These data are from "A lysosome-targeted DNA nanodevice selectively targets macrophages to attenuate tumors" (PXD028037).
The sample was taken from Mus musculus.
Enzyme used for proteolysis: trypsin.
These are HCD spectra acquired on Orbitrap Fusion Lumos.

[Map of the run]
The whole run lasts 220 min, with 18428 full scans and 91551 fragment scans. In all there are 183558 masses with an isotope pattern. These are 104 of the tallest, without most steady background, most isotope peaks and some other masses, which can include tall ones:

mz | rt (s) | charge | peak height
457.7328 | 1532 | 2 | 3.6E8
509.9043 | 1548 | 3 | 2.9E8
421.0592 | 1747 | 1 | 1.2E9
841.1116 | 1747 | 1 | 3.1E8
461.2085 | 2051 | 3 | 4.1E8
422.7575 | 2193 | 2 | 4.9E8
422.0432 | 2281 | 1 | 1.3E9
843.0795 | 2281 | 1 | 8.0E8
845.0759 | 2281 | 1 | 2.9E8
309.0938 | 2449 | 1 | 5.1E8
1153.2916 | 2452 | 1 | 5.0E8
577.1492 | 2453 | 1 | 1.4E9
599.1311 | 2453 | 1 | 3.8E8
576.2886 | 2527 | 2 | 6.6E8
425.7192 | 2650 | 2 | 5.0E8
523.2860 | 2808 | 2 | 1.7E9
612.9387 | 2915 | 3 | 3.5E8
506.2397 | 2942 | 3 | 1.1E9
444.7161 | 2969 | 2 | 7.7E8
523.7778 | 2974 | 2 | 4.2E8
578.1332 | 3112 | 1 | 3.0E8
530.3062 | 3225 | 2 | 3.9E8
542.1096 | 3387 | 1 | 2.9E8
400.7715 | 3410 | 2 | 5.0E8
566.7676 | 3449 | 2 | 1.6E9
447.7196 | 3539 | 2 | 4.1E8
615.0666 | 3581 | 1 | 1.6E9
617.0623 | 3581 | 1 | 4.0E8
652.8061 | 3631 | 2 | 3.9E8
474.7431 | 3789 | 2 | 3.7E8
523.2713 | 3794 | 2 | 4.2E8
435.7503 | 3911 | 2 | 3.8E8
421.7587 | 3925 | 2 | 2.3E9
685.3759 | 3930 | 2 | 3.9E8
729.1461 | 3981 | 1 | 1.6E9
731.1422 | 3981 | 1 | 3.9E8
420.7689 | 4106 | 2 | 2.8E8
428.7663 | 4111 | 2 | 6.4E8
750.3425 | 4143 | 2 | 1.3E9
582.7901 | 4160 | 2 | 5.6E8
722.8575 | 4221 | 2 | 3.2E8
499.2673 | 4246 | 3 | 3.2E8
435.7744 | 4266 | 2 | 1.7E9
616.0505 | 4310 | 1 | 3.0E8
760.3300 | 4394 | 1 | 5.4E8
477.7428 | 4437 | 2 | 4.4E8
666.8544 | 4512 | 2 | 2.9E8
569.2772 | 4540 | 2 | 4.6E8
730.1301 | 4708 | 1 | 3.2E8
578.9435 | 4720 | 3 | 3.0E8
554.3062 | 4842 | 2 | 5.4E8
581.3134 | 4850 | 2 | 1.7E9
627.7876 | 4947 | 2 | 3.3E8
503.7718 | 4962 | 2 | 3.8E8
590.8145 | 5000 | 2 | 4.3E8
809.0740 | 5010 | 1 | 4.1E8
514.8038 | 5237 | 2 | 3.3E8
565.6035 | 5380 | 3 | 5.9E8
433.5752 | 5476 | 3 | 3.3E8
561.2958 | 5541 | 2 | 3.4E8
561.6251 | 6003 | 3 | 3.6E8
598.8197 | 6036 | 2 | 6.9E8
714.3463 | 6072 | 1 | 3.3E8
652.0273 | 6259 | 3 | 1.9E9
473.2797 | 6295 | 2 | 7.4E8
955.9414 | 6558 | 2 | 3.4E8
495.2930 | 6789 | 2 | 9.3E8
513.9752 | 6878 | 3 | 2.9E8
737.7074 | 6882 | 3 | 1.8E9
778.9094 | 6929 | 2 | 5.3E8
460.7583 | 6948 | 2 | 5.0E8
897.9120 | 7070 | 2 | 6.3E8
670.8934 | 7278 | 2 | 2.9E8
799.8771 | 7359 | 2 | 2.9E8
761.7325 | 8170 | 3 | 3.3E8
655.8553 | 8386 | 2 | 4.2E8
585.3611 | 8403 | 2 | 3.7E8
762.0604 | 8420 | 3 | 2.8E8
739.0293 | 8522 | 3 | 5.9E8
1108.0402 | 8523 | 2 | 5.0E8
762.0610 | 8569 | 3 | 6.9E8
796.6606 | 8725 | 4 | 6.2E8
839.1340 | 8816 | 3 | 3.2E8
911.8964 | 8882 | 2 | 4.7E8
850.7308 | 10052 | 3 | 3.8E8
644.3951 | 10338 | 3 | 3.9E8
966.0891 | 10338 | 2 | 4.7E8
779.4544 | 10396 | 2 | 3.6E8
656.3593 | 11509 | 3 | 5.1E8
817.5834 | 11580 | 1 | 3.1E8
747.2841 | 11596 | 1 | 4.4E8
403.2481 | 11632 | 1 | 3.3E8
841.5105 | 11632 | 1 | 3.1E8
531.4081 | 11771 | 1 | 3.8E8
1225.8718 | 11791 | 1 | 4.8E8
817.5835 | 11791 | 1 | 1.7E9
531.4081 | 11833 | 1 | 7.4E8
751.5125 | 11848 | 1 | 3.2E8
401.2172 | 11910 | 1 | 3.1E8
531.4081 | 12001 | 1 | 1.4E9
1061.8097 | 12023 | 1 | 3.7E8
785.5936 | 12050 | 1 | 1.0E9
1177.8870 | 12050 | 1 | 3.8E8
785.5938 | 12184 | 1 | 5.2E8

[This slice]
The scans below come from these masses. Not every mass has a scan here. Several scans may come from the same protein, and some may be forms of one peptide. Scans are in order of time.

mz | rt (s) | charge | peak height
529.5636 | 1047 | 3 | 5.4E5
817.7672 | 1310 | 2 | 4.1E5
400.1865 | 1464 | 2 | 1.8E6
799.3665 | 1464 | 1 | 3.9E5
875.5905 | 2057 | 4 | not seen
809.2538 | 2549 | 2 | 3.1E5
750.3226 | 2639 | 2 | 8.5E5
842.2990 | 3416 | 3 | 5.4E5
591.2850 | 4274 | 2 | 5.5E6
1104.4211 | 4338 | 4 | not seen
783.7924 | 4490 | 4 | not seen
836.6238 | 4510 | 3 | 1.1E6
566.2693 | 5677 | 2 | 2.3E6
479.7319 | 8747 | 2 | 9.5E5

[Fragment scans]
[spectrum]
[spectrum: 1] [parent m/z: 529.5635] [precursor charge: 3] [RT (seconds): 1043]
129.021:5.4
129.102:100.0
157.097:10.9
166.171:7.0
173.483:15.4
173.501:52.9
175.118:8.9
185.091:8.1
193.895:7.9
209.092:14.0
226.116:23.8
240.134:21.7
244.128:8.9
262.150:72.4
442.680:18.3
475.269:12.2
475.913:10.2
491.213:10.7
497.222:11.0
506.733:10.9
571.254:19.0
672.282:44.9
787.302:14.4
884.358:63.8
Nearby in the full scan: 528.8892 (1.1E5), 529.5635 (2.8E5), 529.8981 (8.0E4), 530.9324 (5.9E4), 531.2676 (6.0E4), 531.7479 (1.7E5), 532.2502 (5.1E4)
Call: DKSDEKPSYC(cam)N(deam)SR (99%)
Protein: Prolow-density lipoprotein receptor-related protein 1 (Lrp1, Q91ZX7)
Assigned peaks:
* 157.097 = internal-PS-28
* 175.118 = y1
* 185.091 = internal-PS
* 226.116 = b2-18
* 244.128 = b2
* 262.150 = y2
* 442.680 = y7^2
* 506.733 = y8^2
* 571.254 = y9^2
* 672.282 = y11^2
* 787.302 = y6
* 884.358 = y7

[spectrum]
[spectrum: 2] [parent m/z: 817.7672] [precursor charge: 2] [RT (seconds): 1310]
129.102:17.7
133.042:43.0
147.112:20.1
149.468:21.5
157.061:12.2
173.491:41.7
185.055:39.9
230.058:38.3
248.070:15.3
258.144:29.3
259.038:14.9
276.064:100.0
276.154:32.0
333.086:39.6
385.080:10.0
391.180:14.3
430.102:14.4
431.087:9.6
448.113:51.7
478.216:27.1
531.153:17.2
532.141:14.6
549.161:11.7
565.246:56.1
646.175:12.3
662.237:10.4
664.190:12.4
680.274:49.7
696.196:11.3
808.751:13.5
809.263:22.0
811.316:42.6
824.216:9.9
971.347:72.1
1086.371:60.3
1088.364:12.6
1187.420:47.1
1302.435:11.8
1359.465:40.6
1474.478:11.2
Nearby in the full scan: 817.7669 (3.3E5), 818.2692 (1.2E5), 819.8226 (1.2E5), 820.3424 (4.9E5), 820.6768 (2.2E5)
Call: C(cam)DGDTDC(cam)MDSSDEK (99%)
Protein: Prolow-density lipoprotein receptor-related protein 1 (Lrp1, Q91ZX7)
Assigned peaks:
* 129.102 = y1-18
* 133.042 = a1
* 147.112 = y1
* 248.070 = a2
* 258.144 = y2-18
* 276.064 = b2
* 276.154 = y2
* 333.086 = b3
* 391.180 = y3
* 430.102 = b4-18
* 448.113 = b4
* 478.216 = y4
* 531.153 = b5-18
* 549.161 = b5
* 565.246 = y5
* 646.175 = b6-18
* 664.190 = b6
* 680.274 = y6
* 808.751 = parent-18^2
* 809.263 = parent-17^2
* 811.316 = y7
* 824.216 = b7
* 971.347 = y8
* 1086.371 = y9
* 1187.420 = y10
* 1302.435 = y11
* 1359.465 = y12
* 1474.478 = y13

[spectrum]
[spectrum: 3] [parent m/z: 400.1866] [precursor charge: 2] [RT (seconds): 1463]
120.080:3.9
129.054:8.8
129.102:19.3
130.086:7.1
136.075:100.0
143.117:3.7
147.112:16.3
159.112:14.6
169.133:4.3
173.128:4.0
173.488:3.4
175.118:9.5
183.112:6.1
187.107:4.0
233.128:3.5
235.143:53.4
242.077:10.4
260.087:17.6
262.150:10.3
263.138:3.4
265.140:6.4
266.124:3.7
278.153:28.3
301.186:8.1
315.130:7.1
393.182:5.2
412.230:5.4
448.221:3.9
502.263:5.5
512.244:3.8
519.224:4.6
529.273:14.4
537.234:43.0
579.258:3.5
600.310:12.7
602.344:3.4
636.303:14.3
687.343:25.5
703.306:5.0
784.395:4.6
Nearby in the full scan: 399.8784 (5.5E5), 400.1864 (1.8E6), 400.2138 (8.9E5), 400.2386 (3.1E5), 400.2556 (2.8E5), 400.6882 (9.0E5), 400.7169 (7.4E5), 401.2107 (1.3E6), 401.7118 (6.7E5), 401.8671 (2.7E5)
Call: YVGSDMK (99%)
Protein: Prolow-density lipoprotein receptor-related protein 1 (Lrp1, Q91ZX7)
Assigned peaks:
* 129.102 = y1-18
* 130.086 = y1-17
* 136.075 = Y immonium
* 147.112 = y1
* 235.143 = a2
* 242.077 = internal-GSD-18
* 260.087 = internal-GSD
* 263.138 = b2
* 278.153 = y2
* 393.182 = y3
* 519.224 = y5-18
* 537.234 = y5
* 636.303 = y6

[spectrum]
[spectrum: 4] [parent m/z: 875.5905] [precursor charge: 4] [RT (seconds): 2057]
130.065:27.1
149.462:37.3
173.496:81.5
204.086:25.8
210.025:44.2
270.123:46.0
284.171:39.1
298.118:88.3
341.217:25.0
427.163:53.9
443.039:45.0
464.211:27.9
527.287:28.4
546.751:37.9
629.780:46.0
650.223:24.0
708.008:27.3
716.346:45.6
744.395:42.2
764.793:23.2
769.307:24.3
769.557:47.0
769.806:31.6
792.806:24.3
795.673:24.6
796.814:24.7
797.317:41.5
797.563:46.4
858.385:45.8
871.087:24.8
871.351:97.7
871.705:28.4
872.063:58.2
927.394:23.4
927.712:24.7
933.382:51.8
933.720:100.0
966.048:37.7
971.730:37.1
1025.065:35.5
Call: (pyro)-QWEC(cam)DGENDC(cam)HDHSDEAPKNPHC(cam)TSPEHK (90%)
Protein: Prolow-density lipoprotein receptor-related protein 1 (Lrp1, Q91ZX7)
Assigned peaks:
* 270.123 = a2
* 284.171 = y2
* 298.118 = b2
* 427.163 = b3
* 546.751 = y9^2
* 716.346 = y12^2
* 858.385 = y7
* 871.087 = parent-18^4
* 871.351 = y22^3
* 933.382 = y24^3
* 933.720 = y24^3 M+1
* 971.730 = y25^3
* 1025.065 = y26^3

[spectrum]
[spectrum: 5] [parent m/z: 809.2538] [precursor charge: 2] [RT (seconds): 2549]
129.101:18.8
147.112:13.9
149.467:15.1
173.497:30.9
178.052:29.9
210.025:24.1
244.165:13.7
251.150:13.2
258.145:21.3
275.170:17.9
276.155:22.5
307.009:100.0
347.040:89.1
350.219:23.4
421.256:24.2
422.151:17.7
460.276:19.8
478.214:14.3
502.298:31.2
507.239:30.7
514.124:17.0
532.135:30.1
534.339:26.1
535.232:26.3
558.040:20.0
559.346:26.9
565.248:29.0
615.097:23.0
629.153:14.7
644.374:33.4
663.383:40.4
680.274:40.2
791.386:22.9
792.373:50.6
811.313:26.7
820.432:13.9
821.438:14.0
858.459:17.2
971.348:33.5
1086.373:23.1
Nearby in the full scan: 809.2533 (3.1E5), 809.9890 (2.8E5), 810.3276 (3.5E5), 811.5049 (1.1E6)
Relative to scan 2, this peptide measures about 17.03 Da lighter. Recurring here: that scan's y1, y2, y4, y5, y6, y7, y8 and y9. Shifted by that mass: that scan's b5 to 532.135.
Call: C(pyrocam)DGDTDC(cam)MDSSDEK (70%)
Protein: Prolow-density lipoprotein receptor-related protein 1 (Lrp1, Q91ZX7), if the peptide is right
Assigned peaks:
* 129.101 = y1-18
* 147.112 = y1
* 258.145 = y2-18
* 276.155 = y2
* 478.214 = y4
* 514.124 = b5-18
* 532.135 = b5
* 565.248 = y5
* 629.153 = b6-18
* 680.274 = y6
* 811.313 = y7
* 971.348 = y8
* 1086.373 = y9

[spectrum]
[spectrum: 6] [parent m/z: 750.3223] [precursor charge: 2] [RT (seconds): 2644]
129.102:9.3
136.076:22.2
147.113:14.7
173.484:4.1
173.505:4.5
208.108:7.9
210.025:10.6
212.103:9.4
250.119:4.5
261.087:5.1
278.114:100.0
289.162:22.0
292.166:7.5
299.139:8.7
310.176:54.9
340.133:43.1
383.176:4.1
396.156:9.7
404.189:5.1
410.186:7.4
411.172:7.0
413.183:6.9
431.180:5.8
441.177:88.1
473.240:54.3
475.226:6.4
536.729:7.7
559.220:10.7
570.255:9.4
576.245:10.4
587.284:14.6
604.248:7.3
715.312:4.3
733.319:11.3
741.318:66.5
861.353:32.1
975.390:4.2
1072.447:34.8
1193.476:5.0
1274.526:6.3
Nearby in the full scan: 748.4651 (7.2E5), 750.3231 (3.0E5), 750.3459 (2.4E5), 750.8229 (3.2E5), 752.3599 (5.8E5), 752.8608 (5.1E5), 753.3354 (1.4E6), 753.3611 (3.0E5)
Call: QPMAPNPC(cam)EAN(deam)GGR (99%)
Protein: Prolow-density lipoprotein receptor-related protein 1 (Lrp1, Q91ZX7)
Assigned peaks:
* 208.108 = b2-18
* 289.162 = y3
* 340.133 = b3-17
* 404.189 = y4
* 410.186 = b4-18
* 411.172 = b4-17
* 431.180 = y8^2
* 475.226 = y5
* 536.729 = y10^2
* 741.318 = parent-18^2
* 861.353 = y8
* 975.390 = y9
* 1072.447 = y10
* 1193.476 = b11-18
* 1274.526 = y12

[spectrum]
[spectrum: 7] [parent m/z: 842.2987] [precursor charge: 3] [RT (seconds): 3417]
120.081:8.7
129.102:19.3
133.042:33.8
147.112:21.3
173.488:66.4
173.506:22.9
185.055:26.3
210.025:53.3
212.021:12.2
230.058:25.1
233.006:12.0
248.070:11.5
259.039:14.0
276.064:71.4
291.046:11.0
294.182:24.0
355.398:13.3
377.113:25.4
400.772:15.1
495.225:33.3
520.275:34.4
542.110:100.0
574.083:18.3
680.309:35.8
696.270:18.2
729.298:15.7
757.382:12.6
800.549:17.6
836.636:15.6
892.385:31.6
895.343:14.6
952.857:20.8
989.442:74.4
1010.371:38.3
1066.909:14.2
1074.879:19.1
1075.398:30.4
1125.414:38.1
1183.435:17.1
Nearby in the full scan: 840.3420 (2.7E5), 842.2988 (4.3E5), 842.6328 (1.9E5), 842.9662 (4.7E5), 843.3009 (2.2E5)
Call: C(cam)DTEDDC(cam)GDHSDEPPDC(cam)PEFK (99%)
Protein: Prolow-density lipoprotein receptor-related protein 1 (Lrp1, Q91ZX7)
Assigned peaks:
* 120.081 = F immonium
* 129.102 = y1-18
* 133.042 = a1
* 147.112 = y1
* 248.070 = a2
* 276.064 = b2
* 294.182 = y2
* 377.113 = b3
* 495.225 = y8^2
* 520.275 = y4
* 680.309 = y5
* 696.270 = internal-PPDC(cam)PE
* 729.298 = y12^2
* 836.636 = parent-17^3
* 892.385 = y7
* 895.343 = y15^2
* 952.857 = y16^2
* 989.442 = y8
* 1010.371 = y17^2
* 1074.879 = y18^2
* 1125.414 = y19^2

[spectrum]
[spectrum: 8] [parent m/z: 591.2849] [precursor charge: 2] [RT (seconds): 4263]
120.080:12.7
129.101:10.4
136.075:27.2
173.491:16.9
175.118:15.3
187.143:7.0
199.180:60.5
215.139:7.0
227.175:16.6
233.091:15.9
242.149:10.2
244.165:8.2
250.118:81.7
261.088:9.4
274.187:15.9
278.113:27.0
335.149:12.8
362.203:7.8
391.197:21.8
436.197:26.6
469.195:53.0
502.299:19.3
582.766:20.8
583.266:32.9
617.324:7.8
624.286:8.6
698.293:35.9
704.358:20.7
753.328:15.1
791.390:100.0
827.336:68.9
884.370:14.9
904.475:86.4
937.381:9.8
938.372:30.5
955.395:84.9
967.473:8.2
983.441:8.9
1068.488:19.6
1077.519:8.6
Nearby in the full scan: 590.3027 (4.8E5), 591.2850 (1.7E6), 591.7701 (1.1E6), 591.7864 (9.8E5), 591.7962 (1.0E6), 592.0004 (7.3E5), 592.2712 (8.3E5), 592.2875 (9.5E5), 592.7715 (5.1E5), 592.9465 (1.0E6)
Call: ILQEDFTC(cam)R (99%)
Protein: Prolow-density lipoprotein receptor-related protein 1 (Lrp1, Q91ZX7)
Assigned peaks:
* 120.080 = F immonium
* 175.118 = y1
* 199.180 = a2
* 227.175 = b2
* 242.149 = internal-LQ
* 335.149 = y2
* 436.197 = y3
* 469.195 = y7-18^2
* 582.766 = parent-17^2
* 583.266 = y4
* 698.293 = y5
* 827.336 = y6
* 937.381 = y7-18
* 938.372 = y7-17
* 955.395 = y7
* 1068.488 = y8
Looks chimeric with: NYLSSDVEVR, 2+, precursor 591.29. Ions: y2 274.187, b2 278.113, b3 391.197, y4 502.299, y5 617.324, y6 704.358, y7 791.390, y8 904.475

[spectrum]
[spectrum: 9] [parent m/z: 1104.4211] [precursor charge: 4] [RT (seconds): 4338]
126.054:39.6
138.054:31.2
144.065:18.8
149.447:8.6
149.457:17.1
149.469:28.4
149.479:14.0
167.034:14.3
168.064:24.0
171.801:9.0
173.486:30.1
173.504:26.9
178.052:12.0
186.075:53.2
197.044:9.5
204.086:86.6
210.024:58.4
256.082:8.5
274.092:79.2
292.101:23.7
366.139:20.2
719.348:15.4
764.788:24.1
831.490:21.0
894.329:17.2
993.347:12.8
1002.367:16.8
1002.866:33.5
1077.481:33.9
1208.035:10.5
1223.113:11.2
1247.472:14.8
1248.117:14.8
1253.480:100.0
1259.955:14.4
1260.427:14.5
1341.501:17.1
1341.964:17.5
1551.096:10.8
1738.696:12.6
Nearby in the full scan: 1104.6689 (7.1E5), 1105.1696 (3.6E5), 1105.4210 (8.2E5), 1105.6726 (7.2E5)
Call: not identified

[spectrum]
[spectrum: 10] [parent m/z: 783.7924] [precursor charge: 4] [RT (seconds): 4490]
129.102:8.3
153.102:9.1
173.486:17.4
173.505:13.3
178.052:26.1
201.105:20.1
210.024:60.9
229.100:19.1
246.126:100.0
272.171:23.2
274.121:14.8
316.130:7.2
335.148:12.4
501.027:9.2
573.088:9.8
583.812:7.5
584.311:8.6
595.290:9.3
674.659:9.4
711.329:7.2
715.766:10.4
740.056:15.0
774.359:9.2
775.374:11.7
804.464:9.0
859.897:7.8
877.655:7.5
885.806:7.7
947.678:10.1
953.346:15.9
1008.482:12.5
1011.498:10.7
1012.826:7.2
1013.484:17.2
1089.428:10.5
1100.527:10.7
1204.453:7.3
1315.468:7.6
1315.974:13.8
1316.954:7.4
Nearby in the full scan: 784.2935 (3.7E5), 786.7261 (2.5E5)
Call: C(cam)IPMSWTC(cam)DKEDDC(cam)EN(deam)GEDETHC(cam)NK via the M+1 peak (60%)
Protein: Prolow-density lipoprotein receptor-related protein 1 (Lrp1, Q91ZX7), if the peptide is right
Assigned peaks:
* 129.102 = y1-18
* 246.126 = a2
* 274.121 = b2
* 316.130 = internal-PMS
* 953.346 = y23^3
* 1089.428 = y9
* 1204.453 = y10
* 1315.468 = y21^2
* 1315.974 = y21^2 M+1

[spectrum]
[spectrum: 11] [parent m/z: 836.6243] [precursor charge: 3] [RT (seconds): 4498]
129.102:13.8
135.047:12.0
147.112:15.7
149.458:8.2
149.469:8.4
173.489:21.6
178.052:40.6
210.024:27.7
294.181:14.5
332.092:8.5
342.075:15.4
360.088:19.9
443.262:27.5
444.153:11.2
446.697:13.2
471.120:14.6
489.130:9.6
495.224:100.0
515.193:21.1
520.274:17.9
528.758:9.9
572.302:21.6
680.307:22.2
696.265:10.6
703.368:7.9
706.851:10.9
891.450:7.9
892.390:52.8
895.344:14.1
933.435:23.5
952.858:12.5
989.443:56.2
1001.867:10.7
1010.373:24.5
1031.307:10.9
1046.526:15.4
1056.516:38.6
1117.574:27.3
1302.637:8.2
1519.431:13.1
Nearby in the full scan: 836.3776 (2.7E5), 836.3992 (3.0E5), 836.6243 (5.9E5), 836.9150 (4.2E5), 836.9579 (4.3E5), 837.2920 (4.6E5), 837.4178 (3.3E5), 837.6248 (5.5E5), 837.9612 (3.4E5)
Compared with scan 7, this peptide measures about 17.02 Da lighter. Recurring here: that scan's y4, y5, y7, y8, y8^2, y15^2, y16^2 and y17^2. Shifted by that mass: that scan's b3 to 360.088.
Call: C(pyrocam)DTEDDC(cam)GDHSDEPPDC(cam)PEFK (70%)
Protein: Prolow-density lipoprotein receptor-related protein 1 (Lrp1, Q91ZX7), if the peptide is right
Assigned peaks:
* 129.102 = y1-18
* 147.112 = y1
* 294.181 = y2
* 332.092 = a3
* 342.075 = b3-18
* 360.088 = b3
* 446.697 = y7^2
* 471.120 = b4-18
* 489.130 = b4
* 495.224 = y8^2
* 520.274 = y4
* 680.307 = y5
* 696.265 = internal-PPDC(cam)PE
* 892.390 = y7
* 895.344 = y15^2
* 952.858 = y16^2
* 989.443 = y8
* 1001.867 = y17-17^2
* 1010.373 = y17^2
* 1519.431 = b13

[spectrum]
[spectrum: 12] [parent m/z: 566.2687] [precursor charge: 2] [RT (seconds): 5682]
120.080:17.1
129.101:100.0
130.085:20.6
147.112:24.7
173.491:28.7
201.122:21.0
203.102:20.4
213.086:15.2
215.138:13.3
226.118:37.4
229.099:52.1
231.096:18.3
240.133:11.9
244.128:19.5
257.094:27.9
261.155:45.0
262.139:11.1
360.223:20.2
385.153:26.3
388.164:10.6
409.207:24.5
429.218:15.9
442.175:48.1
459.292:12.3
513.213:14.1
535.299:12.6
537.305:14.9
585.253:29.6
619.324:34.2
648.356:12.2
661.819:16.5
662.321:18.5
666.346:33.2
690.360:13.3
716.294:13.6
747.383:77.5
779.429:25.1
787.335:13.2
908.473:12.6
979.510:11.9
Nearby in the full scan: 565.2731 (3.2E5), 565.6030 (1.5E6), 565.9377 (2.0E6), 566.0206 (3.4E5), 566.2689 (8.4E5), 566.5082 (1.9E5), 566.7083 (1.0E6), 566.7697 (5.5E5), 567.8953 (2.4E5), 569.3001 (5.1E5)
Call: C(cam)LQ(-nh3)GAC(cam)VVNK (55%)
Protein: Prolow-density lipoprotein receptor-related protein 1 (Lrp1, Q91ZX7), if the peptide is right
Assigned peaks:
* 129.101 = y1-18
* 130.085 = y1-17
* 147.112 = y1
* 244.128 = y2-17
* 261.155 = y2
* 360.223 = y3
* 385.153 = b3
* 388.164 = internal-GAC(cam)V
* 442.175 = b4
* 459.292 = y4
* 513.213 = b5
* 619.324 = y5
* 690.360 = y6
* 747.383 = y7

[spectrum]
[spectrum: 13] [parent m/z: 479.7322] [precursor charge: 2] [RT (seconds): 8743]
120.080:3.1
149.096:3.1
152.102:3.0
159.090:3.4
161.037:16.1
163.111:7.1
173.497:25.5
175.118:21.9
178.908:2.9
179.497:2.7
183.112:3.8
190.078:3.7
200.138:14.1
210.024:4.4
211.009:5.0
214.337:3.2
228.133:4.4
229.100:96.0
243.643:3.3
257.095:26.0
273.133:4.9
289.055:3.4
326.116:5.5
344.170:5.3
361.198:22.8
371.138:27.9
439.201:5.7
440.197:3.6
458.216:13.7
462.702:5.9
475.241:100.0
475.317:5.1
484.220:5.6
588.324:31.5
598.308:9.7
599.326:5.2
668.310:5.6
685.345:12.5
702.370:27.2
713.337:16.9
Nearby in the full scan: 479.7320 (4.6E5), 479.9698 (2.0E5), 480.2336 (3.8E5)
Call: C(pyrocam)ININWR (75%)
Protein: Prolow-density lipoprotein receptor-related protein 1 (Lrp1, Q91ZX7), if the peptide is right
Assigned peaks:
* 159.090 = W immonium
* 175.118 = y1
* 200.138 = internal-IN-28
* 228.133 = internal-IN
* 229.100 = a2
* 257.095 = b2
* 344.170 = y2-17
* 361.198 = y2
* 371.138 = b3
* 458.216 = y3-17
* 475.241 = y3
* 484.220 = b4
* 588.324 = y4
* 685.345 = y5-17
* 702.370 = y5

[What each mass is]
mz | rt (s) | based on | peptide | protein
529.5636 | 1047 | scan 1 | DKSDEKPSYC(cam)N(deam)SR | Lrp1
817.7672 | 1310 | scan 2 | C(cam)DGDTDC(cam)MDSSDEK | Lrp1
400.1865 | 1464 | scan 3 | YVGSDMK | Lrp1
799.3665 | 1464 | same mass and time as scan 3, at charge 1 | YVGSDMK | Lrp1
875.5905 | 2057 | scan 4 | (pyro)-QWEC(cam)DGENDC(cam)HDHSDEAPKNPHC(cam)TSPEHK | Lrp1
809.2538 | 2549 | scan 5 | C(pyrocam)DGDTDC(cam)MDSSDEK (uncertain) | Lrp1, if the peptide is right
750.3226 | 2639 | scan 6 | QPMAPNPC(cam)EAN(deam)GGR | Lrp1
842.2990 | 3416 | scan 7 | C(cam)DTEDDC(cam)GDHSDEPPDC(cam)PEFK | Lrp1
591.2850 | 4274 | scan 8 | ILQEDFTC(cam)R | Lrp1
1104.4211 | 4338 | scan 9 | not assigned | -
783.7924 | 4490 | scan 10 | C(cam)IPMSWTC(cam)DKEDDC(cam)EN(deam)GEDETHC(cam)NK via the M+1 peak (uncertain) | Lrp1, if the peptide is right
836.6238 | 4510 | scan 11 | C(pyrocam)DTEDDC(cam)GDHSDEPPDC(cam)PEFK (uncertain) | Lrp1, if the peptide is right
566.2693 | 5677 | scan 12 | C(cam)LQ(-nh3)GAC(cam)VVNK (uncertain) | Lrp1, if the peptide is right
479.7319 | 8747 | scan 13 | C(pyrocam)ININWR (uncertain) | Lrp1, if the peptide is right

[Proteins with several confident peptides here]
- Scans 1, 2, 3, 4, 6, 7 and 8: 7 peptides of Prolow-density lipoprotein receptor-related protein 1 (Lrp1, Q91ZX7). These scans cover residues 1083-1096, 1534-1547, 2449-2455, 2511-2519, 2553-2565, 2876-2904 and 3354-3374 of its 4545 residues. Scans 5, 10, 11, 12 and 13 may belong here too.